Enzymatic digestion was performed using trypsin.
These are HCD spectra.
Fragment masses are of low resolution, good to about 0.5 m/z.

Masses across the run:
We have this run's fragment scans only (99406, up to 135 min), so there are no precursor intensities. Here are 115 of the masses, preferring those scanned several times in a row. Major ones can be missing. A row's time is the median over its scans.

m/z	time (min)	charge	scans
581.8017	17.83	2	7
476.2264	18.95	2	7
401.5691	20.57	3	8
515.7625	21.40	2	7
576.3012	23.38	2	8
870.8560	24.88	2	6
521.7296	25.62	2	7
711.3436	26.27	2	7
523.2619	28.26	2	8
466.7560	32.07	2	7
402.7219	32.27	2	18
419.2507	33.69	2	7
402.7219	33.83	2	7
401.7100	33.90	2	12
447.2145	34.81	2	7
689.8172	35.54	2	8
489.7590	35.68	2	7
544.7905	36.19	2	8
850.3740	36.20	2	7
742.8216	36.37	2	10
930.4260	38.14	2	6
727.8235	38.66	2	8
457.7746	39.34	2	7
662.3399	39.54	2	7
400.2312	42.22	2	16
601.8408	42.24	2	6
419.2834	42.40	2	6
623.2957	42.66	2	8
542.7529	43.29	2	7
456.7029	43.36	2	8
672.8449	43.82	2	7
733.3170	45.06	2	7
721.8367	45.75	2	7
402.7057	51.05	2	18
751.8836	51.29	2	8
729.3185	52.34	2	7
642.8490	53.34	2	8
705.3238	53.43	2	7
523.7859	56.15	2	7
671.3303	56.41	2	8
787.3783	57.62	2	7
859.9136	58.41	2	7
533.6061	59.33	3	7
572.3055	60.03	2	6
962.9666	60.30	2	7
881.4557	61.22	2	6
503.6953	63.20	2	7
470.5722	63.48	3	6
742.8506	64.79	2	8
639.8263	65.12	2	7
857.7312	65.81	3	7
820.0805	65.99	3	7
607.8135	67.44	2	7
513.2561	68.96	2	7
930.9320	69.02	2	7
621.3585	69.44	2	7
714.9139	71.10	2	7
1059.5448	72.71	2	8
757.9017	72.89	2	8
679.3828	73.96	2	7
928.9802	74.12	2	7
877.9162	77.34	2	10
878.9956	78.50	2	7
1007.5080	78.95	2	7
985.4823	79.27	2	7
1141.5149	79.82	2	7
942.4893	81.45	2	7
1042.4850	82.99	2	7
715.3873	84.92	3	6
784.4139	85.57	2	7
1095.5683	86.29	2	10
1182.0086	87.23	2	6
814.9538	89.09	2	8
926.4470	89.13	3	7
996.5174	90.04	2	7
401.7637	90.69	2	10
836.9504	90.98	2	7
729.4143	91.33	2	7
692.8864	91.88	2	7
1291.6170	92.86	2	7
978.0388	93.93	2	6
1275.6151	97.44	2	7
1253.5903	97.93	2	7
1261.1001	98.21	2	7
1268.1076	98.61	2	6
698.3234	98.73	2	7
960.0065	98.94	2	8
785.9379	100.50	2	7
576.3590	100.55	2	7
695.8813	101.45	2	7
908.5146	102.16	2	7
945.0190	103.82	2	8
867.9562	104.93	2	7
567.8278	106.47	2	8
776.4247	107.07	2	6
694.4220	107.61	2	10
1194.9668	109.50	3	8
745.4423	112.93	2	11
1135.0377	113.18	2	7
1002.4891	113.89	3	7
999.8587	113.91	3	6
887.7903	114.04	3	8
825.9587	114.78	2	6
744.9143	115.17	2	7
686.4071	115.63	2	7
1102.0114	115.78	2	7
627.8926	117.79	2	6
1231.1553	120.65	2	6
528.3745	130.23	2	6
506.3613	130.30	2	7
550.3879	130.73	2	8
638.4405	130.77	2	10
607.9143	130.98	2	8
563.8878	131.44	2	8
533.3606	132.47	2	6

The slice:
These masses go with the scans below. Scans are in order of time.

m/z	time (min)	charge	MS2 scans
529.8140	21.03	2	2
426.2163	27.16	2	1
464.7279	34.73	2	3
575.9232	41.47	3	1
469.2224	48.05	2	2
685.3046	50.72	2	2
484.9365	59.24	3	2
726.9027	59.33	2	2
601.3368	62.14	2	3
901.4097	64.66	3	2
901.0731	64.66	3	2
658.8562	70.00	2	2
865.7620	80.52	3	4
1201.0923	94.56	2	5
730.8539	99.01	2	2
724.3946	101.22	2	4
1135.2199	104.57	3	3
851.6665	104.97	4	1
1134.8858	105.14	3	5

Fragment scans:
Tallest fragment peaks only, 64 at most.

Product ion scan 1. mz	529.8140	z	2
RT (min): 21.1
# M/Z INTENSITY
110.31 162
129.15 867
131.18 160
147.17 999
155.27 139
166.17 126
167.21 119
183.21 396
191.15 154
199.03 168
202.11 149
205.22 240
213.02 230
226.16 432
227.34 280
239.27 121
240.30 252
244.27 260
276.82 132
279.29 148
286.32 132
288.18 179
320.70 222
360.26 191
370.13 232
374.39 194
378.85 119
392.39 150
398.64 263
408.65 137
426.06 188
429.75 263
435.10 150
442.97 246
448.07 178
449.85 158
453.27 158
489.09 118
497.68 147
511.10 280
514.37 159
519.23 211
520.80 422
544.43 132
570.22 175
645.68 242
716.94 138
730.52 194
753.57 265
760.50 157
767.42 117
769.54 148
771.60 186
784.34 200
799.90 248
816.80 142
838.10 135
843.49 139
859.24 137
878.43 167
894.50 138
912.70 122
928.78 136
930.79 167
ID: QSINDLKIK (confidence 55%)
Peak assignments: 147.17 = y_1, 730.52 = y_6, 843.49 = y_7, 930.79 = y_8, 129.15 = y_1-18, 199.03 = b_2-17, 894.50 = b_8-18, 912.70 = b_8 or y_8-18, 520.80 = prec-18^2

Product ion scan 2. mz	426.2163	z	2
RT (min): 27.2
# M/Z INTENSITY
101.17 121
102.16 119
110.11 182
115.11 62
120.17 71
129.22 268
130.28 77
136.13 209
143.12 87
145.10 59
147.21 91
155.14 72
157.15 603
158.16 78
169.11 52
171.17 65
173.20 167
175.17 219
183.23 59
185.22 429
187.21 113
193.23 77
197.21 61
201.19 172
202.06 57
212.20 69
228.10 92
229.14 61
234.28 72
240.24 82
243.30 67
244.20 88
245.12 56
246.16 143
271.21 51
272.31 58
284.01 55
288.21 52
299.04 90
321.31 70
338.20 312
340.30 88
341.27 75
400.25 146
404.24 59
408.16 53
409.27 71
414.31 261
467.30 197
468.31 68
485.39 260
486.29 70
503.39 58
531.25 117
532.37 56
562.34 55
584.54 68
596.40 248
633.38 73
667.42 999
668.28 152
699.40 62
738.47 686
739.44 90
ID: LAAEEYR (confidence 99%)
Peak assignments: 175.17 = y_1, 338.20 = y_2, 467.30 = y_3, 596.40 = y_4, 667.42 = y_5, 738.47 = y_6, 185.22 = b_2, 321.31 = y_2-17, 157.15 = a_2 or y_1-18, 136.13 = imm Y, 468.31 = y_3+i, 668.28 = y_5+i, 739.44 = y_6+i

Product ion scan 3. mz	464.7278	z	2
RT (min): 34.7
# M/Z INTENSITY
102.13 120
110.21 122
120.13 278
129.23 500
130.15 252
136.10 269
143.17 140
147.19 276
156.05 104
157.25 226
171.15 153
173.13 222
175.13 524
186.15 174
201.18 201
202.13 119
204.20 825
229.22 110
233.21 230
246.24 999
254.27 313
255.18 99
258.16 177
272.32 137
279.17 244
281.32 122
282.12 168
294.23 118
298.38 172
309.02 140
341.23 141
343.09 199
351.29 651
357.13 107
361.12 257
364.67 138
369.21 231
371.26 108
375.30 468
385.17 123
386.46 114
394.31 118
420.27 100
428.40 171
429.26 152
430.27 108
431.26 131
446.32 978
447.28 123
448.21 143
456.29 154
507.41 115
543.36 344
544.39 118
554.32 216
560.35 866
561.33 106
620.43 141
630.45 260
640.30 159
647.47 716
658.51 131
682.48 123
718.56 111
ID: [Gln->pyro-Glu]-QGLSNAEAR (confidence 99%)
Peak assignments: 175.13 = y_1, 246.24 = y_2, 375.30 = y_3, 446.32 = y_4, 560.35 = y_5, 647.47 = y_6, 282.12 = b_3, 369.21 = b_4, 554.32 = b_6, 229.22 = y_2-17, 543.36 = y_5-17, 254.27 = a_3, 447.28 = y_4+i, 544.39 = y_5-17+i, 561.33 = y_5+i

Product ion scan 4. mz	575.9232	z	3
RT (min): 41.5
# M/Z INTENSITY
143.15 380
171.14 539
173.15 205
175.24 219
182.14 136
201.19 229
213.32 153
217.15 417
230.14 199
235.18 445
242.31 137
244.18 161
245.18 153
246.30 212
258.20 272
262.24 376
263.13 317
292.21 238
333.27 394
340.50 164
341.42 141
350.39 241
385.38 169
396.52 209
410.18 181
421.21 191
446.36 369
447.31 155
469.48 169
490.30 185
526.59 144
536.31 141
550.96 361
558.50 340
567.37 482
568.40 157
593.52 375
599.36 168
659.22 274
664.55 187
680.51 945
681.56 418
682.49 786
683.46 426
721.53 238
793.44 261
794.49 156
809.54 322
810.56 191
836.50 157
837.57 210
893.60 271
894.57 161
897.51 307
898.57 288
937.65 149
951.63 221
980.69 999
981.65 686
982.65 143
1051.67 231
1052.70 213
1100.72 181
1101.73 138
ID: FDM[Oxidation]SEYQEPHTVAR (confidence 99%)
Peak assignments: 175.24 = y_1, 246.30 = y_2, 446.36 = y_4, 292.21 = y_5^2, 680.51 = y_6, 809.54 = y_7, 937.65 = y_8, 469.48 = y_8^2, 1100.72 = y_9, 550.96 = y_9^2, 659.22 = y_11^2, 410.18 = b_3, 682.49 = b_11-18^2, 235.18 = a_2, 447.31 = y_4+i, 681.56 = y_6+i, 810.56 = y_7+i, 1101.73 = y_9+i

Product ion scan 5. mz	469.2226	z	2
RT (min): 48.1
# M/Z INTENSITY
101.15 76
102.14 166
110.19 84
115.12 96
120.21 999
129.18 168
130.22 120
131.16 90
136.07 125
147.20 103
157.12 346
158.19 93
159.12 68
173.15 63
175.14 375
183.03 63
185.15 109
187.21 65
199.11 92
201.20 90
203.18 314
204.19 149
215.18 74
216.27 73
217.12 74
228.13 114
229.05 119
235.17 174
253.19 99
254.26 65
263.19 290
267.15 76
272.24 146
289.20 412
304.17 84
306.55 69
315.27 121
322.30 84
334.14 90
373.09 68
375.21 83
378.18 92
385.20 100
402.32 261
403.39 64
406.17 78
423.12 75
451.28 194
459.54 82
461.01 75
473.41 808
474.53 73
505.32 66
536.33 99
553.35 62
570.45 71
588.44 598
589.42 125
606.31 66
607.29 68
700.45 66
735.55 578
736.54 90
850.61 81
ID: SDFDALGGR (confidence 99%)
Peak assignments: 289.20 = y_3, 402.32 = y_4, 473.41 = y_5, 588.44 = y_6, 735.55 = y_7, 850.61 = y_8, 203.18 = b_2, 536.33 = b_5, 157.12 = y_1-18, 215.18 = y_2-17, 272.24 = y_3-17, 570.45 = y_6-18, 185.15 = b_2-18, 322.30 = a_3, 175.14 = a_2 or y_1, 120.21 = imm F, 403.39 = y_4+i, 474.53 = y_5+i, 589.42 = y_6+i, 736.54 = y_7+i

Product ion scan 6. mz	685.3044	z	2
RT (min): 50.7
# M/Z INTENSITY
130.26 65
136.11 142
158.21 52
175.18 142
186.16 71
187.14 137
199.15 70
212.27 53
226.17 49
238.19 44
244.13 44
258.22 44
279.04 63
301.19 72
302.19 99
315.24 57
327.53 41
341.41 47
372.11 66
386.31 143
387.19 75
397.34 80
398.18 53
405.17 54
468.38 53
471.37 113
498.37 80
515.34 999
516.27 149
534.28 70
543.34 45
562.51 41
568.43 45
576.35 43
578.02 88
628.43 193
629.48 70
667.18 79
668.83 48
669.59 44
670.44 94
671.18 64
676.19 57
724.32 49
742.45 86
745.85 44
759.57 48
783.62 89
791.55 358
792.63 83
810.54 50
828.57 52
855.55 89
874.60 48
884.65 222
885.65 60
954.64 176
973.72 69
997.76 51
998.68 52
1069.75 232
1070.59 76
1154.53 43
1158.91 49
ID: GGGEDYYIPQDR (confidence 99%)
Peak assignments: 175.18 = y_1, 515.34 = y_4, 628.43 = y_5, 791.55 = y_6, 954.64 = y_7, 1069.75 = y_8, 301.19 = b_4, 742.45 = b_7, 855.55 = b_8, 158.21 = y_1-17, 498.37 = y_4-17, 724.32 = b_7-18, 136.11 = imm Y, 516.27 = y_4+i, 629.48 = y_5+i, 792.63 = y_6+i, 1070.59 = y_8+i

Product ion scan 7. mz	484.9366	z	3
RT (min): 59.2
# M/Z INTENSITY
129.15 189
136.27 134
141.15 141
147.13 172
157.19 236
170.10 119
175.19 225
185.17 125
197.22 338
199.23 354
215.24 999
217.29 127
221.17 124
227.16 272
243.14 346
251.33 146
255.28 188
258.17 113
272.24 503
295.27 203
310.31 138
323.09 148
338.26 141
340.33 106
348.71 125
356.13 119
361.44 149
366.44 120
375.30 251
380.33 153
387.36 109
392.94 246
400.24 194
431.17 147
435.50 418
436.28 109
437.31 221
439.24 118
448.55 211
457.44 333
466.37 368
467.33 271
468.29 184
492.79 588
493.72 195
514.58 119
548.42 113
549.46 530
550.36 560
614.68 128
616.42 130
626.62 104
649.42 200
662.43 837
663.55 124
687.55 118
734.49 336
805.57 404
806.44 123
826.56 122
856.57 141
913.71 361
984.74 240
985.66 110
ID: ELIIAGGHNIYPR (confidence 99%)
Peak assignments: 175.19 = y_1, 272.24 = y_2, 435.50 = y_3, 548.42 = y_4, 662.43 = y_5, 400.24 = y_6^2, 856.57 = y_7, 913.71 = y_8, 457.44 = y_8^2, 984.74 = y_9, 492.79 = y_9^2, 549.46 = y_10^2, 243.14 = b_2, 356.13 = b_3, 157.19 = y_1-18, 338.26 = b_3-18, 215.24 = a_2, 136.27 = imm Y, 663.55 = y_5+i, 985.66 = y_9+i

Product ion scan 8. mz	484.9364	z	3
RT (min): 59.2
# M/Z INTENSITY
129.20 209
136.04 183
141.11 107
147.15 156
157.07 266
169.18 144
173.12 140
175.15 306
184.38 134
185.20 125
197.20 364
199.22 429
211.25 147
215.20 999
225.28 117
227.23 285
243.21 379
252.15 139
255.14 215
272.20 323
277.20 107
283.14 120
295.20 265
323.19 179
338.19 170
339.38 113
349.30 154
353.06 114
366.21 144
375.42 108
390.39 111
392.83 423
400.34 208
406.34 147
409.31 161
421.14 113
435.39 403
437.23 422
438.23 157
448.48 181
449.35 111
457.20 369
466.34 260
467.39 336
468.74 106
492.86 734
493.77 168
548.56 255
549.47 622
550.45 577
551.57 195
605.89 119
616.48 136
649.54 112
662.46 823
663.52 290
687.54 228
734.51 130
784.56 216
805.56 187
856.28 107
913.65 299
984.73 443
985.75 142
The same precursor as scan 7 and at about the same time. Recurring here: that scan's y_4, y_5, y_6^2, y_8, y_8^2, y_9, y_9^2 and y_10^2.
ID: ELIIAGGHNIYPR (confidence 99%)
Peak assignments: 175.15 = y_1, 272.20 = y_2, 435.39 = y_3, 548.56 = y_4, 662.46 = y_5, 400.34 = y_6^2, 913.65 = y_8, 457.20 = y_8^2, 984.73 = y_9, 492.86 = y_9^2, 549.47 = y_10^2, 605.89 = y_11^2, 243.21 = b_2, 225.28 = b_2-18, 215.20 = a_2, 136.04 = imm Y, 663.52 = y_5+i, 985.75 = y_9+i

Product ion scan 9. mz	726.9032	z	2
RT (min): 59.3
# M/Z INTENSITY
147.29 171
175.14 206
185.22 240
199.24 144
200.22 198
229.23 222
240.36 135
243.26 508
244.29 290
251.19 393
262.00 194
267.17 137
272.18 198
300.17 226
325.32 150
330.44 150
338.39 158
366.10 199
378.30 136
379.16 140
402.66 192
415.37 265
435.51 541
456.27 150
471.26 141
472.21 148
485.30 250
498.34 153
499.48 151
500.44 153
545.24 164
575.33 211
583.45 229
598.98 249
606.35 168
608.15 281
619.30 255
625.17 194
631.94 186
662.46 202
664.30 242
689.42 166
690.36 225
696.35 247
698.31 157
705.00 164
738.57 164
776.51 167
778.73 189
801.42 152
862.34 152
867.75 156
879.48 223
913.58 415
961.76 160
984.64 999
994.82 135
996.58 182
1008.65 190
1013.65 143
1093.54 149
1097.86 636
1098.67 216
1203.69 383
Same neutral mass as scan 7, at another charge and at about the same time. Recurring here: that scan's b_2, y_1, y_2, y_3, y_5, y_8 and y_9.
ID: ELIIAGGHNIYPR (confidence 98%)
Peak assignments: 175.14 = y_1, 272.18 = y_2, 435.51 = y_3, 662.46 = y_5, 913.58 = y_8, 984.64 = y_9, 1097.86 = y_10, 243.26 = b_2, 338.39 = b_3-18, 1098.67 = y_10+i

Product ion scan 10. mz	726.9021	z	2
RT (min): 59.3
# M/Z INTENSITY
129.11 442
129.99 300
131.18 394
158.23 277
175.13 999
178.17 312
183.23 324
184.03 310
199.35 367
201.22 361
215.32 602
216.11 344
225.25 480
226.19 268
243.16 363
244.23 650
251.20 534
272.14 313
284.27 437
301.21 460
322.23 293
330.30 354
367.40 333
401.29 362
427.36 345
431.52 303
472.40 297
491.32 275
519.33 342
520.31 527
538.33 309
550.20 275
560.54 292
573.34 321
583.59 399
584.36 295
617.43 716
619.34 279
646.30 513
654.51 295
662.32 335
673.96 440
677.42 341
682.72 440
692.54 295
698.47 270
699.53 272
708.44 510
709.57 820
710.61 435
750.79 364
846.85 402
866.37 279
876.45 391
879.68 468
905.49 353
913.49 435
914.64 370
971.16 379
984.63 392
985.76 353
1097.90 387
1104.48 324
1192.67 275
Same neutral mass as scan 7, in a different charge state and at about the same time. The peaks in common include scan 7's b_2, y_1, y_2, y_5, y_8 and y_9.
ID: ELIIAGGHNIYPR (confidence 99%)
Peak assignments: 175.13 = y_1, 272.14 = y_2, 662.32 = y_5, 913.49 = y_8, 984.63 = y_9, 243.16 = b_2, 654.51 = b_7, 905.49 = b_9, 158.23 = y_1-17, 1192.67 = y_11-18, 225.25 = b_2-18, 215.32 = a_2

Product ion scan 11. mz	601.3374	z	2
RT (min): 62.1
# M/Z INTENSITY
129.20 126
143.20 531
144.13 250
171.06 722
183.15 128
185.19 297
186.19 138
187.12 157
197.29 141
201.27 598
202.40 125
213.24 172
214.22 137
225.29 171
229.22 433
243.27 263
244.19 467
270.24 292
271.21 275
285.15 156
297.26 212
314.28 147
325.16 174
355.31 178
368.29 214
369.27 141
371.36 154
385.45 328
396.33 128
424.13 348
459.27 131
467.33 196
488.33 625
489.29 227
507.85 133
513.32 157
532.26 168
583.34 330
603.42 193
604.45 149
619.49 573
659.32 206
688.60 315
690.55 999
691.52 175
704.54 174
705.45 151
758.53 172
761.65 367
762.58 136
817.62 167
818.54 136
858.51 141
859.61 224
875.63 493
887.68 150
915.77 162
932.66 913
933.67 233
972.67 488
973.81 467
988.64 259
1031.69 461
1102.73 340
ID: VAVGNAASFPLR (confidence 99%)
Peak assignments: 385.45 = y_3, 619.49 = y_5, 690.55 = y_6, 761.65 = y_7, 875.63 = y_8, 932.66 = y_9, 1031.69 = y_10, 1102.73 = y_11, 270.24 = b_3, 583.34 = b_7, 817.62 = b_9, 143.20 = a_2, 691.52 = y_6+i, 762.58 = y_7+i, 933.67 = y_9+i

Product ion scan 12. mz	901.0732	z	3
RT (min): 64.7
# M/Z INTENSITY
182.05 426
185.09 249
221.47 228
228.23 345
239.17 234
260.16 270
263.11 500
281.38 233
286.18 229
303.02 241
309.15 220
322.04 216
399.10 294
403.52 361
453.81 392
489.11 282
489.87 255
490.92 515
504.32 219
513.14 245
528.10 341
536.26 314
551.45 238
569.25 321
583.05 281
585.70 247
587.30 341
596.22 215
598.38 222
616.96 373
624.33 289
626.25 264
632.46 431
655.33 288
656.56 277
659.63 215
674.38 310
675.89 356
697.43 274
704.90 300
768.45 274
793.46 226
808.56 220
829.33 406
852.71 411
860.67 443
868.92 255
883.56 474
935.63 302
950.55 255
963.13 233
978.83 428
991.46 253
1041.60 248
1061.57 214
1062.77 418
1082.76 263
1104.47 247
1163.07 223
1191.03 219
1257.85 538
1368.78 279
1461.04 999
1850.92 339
ID: DM[Oxidation]FGAAQNTTSTPSDVTTYGADLHGK (confidence 90%)
Peak assignments: 569.25 = y_5, 697.43 = y_7, 860.67 = y_8, 1062.77 = y_10, 1850.92 = y_18, 1082.76 = y_21^2, 263.11 = b_2, 551.45 = y_5-18

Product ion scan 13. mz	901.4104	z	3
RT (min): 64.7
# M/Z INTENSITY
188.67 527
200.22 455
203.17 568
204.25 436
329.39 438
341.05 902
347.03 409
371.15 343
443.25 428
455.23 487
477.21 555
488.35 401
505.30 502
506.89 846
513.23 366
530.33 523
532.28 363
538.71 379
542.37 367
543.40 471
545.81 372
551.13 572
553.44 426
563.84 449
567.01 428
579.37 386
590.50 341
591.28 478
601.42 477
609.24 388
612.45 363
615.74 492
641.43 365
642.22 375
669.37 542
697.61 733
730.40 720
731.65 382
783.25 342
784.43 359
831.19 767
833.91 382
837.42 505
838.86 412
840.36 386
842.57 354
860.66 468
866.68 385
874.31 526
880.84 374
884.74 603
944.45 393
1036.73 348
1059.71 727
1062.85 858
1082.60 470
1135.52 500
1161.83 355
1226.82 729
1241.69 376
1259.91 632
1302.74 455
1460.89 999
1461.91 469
ID: DM[Oxidation]FGAAQNTTSTPSDVTTYGADLHGK isolated at M+1 (confidence 35%)
Peak assignments: 697.61 = y_7, 860.66 = y_8, 1062.85 = y_10, 1161.83 = y_11, 1460.89 = y_14, 1082.60 = y_21^2, 1241.69 = b_12, 1461.91 = y_14+i

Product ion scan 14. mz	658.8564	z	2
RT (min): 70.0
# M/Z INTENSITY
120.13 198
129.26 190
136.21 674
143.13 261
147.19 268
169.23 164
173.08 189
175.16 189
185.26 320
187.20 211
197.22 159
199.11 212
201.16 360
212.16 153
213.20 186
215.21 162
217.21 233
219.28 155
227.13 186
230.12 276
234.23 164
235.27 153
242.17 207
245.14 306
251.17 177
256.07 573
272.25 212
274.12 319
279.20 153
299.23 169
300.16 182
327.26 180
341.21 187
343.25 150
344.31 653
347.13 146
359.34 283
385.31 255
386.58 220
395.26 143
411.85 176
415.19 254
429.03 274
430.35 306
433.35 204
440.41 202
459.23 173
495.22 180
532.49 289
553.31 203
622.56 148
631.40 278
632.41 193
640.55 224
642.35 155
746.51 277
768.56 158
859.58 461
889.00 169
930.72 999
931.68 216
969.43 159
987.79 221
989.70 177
ID: DTGIALDVVQSAK (confidence 99%)
Peak assignments: 147.19 = y_1, 433.35 = y_4, 532.49 = y_5, 631.40 = y_6, 746.51 = y_7, 859.58 = y_8, 930.72 = y_9, 217.21 = b_2, 274.12 = b_3, 129.26 = y_1-18, 201.16 = y_2-17, 199.11 = b_2-18, 256.07 = b_3-18, 440.41 = b_5-18, 553.31 = b_6-18, 359.34 = a_4, 430.35 = y_8^2 or a_5, 931.68 = y_9+i

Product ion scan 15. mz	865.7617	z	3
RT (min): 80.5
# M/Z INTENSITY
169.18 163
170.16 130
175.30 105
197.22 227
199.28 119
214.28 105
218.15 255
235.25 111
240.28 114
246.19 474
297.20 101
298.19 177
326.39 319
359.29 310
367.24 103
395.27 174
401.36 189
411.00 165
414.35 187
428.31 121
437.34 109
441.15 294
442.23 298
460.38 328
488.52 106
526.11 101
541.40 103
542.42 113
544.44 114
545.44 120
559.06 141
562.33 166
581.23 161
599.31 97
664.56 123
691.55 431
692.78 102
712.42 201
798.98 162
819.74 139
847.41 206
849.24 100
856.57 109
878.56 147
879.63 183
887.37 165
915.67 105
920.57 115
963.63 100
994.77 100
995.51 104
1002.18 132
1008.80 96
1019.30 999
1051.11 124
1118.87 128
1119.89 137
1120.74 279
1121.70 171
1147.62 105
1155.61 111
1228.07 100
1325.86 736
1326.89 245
ID: NMITVPVEN[Deamidated]GTIPHEIVGENSTSR (confidence 85%)
Peak assignments: 175.30 = y_1, 1325.86 = y_12, 798.98 = y_15^2, 1019.30 = y_19^2, 246.19 = b_2, 359.29 = b_3, 460.38 = b_4, 442.23 = b_4-18, 541.40 = b_5-18, 542.42 = b_5-17, 218.15 = a_2, 856.57 = y_16^2 or a_8, 1326.89 = y_12+i

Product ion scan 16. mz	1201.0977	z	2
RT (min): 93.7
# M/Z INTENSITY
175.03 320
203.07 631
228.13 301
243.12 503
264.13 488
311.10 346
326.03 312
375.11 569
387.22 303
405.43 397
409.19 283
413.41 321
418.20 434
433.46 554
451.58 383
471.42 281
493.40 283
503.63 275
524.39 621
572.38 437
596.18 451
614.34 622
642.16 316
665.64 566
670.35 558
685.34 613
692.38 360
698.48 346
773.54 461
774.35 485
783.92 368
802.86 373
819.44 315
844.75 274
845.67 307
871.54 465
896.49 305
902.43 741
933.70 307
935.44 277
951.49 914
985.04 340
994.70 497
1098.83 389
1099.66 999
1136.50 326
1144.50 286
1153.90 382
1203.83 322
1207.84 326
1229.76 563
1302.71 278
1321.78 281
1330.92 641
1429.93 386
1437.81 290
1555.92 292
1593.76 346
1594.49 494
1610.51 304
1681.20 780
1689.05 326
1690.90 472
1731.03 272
ID: unidentified

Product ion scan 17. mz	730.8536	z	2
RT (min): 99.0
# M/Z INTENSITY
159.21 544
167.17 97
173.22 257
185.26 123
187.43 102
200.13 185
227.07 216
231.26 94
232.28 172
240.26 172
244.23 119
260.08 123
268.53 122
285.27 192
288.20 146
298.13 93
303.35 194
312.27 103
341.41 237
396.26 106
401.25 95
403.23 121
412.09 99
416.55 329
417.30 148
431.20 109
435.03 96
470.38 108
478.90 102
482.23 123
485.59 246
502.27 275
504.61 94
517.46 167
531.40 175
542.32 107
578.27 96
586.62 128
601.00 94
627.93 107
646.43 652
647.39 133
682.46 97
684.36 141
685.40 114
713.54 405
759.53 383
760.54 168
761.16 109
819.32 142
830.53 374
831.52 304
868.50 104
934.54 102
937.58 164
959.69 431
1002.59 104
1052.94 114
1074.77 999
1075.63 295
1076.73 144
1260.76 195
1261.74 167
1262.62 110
ID: VTWDEALDDIAGR (confidence 99%)
Peak assignments: 232.28 = y_2, 303.35 = y_3, 416.55 = y_4, 531.40 = y_5, 646.43 = y_6, 759.53 = y_7, 830.53 = y_8, 959.69 = y_9, 1074.77 = y_10, 1260.76 = y_11, 502.27 = b_4, 285.27 = y_3-18, 684.36 = b_6-18, 173.22 = a_2, 159.21 = imm W, 647.39 = y_6+i, 760.54 = y_7+i, 1075.63 = y_10+i, 1261.74 = y_11+i

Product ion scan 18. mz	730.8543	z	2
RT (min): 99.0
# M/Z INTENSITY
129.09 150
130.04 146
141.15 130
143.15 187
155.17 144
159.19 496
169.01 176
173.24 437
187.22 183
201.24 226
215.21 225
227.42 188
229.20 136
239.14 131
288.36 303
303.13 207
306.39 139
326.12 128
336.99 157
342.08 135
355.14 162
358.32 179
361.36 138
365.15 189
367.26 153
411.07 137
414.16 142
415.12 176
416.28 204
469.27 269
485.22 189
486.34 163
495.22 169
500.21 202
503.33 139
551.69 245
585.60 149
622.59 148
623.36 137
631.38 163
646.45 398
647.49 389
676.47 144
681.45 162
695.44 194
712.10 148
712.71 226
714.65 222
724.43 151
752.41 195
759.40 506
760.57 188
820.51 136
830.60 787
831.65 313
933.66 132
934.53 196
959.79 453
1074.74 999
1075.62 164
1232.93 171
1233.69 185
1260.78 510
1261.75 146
Same precursor as scan 17 and at about the same time. Shared peaks include scan 17's y_3, y_4, y_6, y_7, y_8, y_9, y_10 and y_11.
ID: VTWDEALDDIAGR (confidence 99%)
Peak assignments: 303.13 = y_3, 416.28 = y_4, 646.45 = y_6, 759.40 = y_7, 830.60 = y_8, 959.79 = y_9, 1074.74 = y_10, 1260.78 = y_11, 681.45 = y_12^2, 201.24 = b_2, 631.38 = b_5, 215.21 = y_2-17, 173.24 = a_2, 159.19 = imm W, 760.57 = y_7+i, 831.65 = y_8+i, 1075.62 = y_10+i, 1261.75 = y_11+i

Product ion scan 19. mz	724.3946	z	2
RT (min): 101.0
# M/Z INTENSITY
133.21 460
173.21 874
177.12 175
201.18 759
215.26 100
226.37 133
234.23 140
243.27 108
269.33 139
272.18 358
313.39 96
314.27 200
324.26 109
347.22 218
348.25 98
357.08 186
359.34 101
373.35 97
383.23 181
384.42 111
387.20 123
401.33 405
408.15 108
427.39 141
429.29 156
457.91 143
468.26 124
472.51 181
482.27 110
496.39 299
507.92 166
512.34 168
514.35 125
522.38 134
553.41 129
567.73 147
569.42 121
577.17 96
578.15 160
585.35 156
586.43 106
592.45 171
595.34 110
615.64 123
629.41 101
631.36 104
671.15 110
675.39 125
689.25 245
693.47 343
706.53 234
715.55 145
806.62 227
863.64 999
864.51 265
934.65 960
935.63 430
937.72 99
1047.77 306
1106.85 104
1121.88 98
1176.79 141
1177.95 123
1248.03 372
ID: SIAELAGITNMLSK (confidence 99%)
Peak assignments: 234.23 = y_2, 347.22 = y_3, 592.45 = y_5, 693.47 = y_6, 806.62 = y_7, 863.64 = y_8, 934.65 = y_9, 1047.77 = y_10, 1176.79 = y_11, 1248.03 = y_12, 201.18 = b_2, 272.18 = b_3, 401.33 = b_4, 514.35 = b_5, 585.35 = b_6, 383.23 = b_4-18, 496.39 = b_5-18, 173.21 = a_2, 373.35 = a_4, 715.55 = prec-18^2, 864.51 = y_8+i, 935.63 = y_9+i, 1177.95 = y_11+i

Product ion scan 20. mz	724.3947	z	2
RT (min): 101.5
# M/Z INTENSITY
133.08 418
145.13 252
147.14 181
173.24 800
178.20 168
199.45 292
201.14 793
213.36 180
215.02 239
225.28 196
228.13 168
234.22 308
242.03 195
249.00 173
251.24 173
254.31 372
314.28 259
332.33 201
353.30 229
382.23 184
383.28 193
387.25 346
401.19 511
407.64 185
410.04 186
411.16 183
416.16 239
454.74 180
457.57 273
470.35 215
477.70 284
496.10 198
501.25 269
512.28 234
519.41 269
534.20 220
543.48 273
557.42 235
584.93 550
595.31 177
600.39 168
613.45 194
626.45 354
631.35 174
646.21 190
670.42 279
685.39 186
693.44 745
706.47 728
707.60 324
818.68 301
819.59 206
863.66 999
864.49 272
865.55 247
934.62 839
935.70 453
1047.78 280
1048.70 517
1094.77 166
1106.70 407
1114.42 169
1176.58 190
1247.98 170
The same precursor as scan 19. Recurring here: scan 19's b_4, y_2, y_6, y_8, y_9, y_10, y_11 and y_12.
ID: SIAELAGITNMLSK (confidence 99%)
Peak assignments: 147.14 = y_1, 234.22 = y_2, 693.44 = y_6, 863.66 = y_8, 934.62 = y_9, 1047.78 = y_10, 1176.58 = y_11, 1247.98 = y_12, 201.14 = b_2, 401.19 = b_4, 254.31 = b_3-18, 383.28 = b_4-18, 173.24 = a_2, 557.42 = a_6, 864.49 = y_8+i, 935.70 = y_9+i

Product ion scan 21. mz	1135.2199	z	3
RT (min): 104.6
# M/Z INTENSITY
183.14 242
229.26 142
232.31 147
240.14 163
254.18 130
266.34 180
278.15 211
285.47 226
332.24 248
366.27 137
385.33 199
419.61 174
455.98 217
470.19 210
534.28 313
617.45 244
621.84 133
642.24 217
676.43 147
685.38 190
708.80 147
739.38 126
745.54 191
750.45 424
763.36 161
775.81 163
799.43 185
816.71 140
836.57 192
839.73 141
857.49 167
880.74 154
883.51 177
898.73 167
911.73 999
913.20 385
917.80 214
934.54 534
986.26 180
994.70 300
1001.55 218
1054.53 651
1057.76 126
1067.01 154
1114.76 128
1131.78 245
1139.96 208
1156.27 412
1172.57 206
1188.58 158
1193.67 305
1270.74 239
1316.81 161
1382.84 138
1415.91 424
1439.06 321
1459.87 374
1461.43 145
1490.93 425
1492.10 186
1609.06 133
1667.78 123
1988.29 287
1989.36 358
ID: LREGDEVVSM[Oxidation]ALVPGNDEEGELLAISEC[Carbamidomethyl]GLGK isolated at M+1 (confidence 90%)
Peak assignments: 534.28 = y_5, 332.24 = y_6^2, 750.45 = y_7, 934.54 = y_9, 917.80 = y_17^2, 994.70 = y_19^2, 799.43 = b_7, 898.73 = b_8, 1316.81 = b_12, 1415.91 = b_13, 708.80 = b_13^2, 1057.76 = b_20^2, 1270.74 = b_24^2

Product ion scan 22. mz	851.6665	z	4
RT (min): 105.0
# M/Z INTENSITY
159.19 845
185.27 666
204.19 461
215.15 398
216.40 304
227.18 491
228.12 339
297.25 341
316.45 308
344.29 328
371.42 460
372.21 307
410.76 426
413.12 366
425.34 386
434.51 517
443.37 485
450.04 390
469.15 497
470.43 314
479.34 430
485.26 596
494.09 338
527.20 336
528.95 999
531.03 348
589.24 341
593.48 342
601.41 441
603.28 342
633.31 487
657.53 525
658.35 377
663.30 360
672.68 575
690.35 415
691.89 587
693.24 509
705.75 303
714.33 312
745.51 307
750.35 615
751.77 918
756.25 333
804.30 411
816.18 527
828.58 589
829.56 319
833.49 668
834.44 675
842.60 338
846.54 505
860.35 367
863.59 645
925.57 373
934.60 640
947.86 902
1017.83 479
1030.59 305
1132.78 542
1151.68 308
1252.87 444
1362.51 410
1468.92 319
ID: LREGDEVVSM[Oxidation]ALVPGNDEEGELLAISEC[Carbamidomethyl]GLGK isolated at M+1 (confidence 90%)
Peak assignments: 204.19 = y_2, 663.30 = y_6, 750.35 = y_7, 863.59 = y_8, 934.60 = y_9, 860.35 = y_16^2, 450.04 = b_8^2, 1132.78 = b_10, 842.60 = b_16^2, 371.42 = a_3

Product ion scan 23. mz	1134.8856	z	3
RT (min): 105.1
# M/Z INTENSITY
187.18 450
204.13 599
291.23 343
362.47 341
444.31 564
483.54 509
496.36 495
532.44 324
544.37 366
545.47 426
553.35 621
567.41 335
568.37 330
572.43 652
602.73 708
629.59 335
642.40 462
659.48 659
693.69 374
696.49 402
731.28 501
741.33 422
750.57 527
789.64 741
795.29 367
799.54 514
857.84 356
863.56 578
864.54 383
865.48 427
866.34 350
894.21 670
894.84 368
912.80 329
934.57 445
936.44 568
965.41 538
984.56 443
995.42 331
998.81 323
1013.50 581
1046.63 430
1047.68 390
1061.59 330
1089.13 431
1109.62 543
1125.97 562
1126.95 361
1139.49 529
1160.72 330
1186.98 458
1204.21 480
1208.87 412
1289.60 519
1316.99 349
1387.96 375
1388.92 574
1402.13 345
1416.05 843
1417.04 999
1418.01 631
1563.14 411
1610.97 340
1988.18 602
ID: LREGDEVVSM[Oxidation]ALVPGNDEEGELLAISEC[Carbamidomethyl]GLGK (confidence 90%)
Peak assignments: 204.13 = y_2, 750.57 = y_7, 863.56 = y_8, 934.57 = y_9, 1160.72 = y_11, 1289.60 = y_12, 1988.18 = y_19, 1417.04 = y_27^2, 799.54 = b_7, 602.73 = b_11^2, 864.54 = y_8+i

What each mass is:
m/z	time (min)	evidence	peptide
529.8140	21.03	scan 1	QSINDLKIK (uncertain)
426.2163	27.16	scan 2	LAAEEYR
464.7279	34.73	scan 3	[Gln->pyro-Glu]-QGLSNAEAR
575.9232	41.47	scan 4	FDM[Oxidation]SEYQEPHTVAR
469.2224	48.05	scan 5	SDFDALGGR
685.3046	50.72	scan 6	GGGEDYYIPQDR
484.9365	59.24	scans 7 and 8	ELIIAGGHNIYPR
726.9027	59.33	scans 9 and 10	ELIIAGGHNIYPR
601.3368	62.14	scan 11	VAVGNAASFPLR
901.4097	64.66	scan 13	DM[Oxidation]FGAAQNTTSTPSDVTTYGADLHGK isolated at M+1 (only a guess)
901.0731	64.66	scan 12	DM[Oxidation]FGAAQNTTSTPSDVTTYGADLHGK
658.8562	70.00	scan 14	DTGIALDVVQSAK
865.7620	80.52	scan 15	NMITVPVEN[Deamidated]GTIPHEIVGENSTSR
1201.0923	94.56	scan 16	unassigned
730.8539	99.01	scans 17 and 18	VTWDEALDDIAGR
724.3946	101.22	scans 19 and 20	SIAELAGITNMLSK
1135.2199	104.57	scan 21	LREGDEVVSM[Oxidation]ALVPGNDEEGELLAISEC[Carbamidomethyl]GLGK isolated at M+1
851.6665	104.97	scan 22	LREGDEVVSM[Oxidation]ALVPGNDEEGELLAISEC[Carbamidomethyl]GLGK isolated at M+1
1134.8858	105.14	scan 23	LREGDEVVSM[Oxidation]ALVPGNDEEGELLAISEC[Carbamidomethyl]GLGK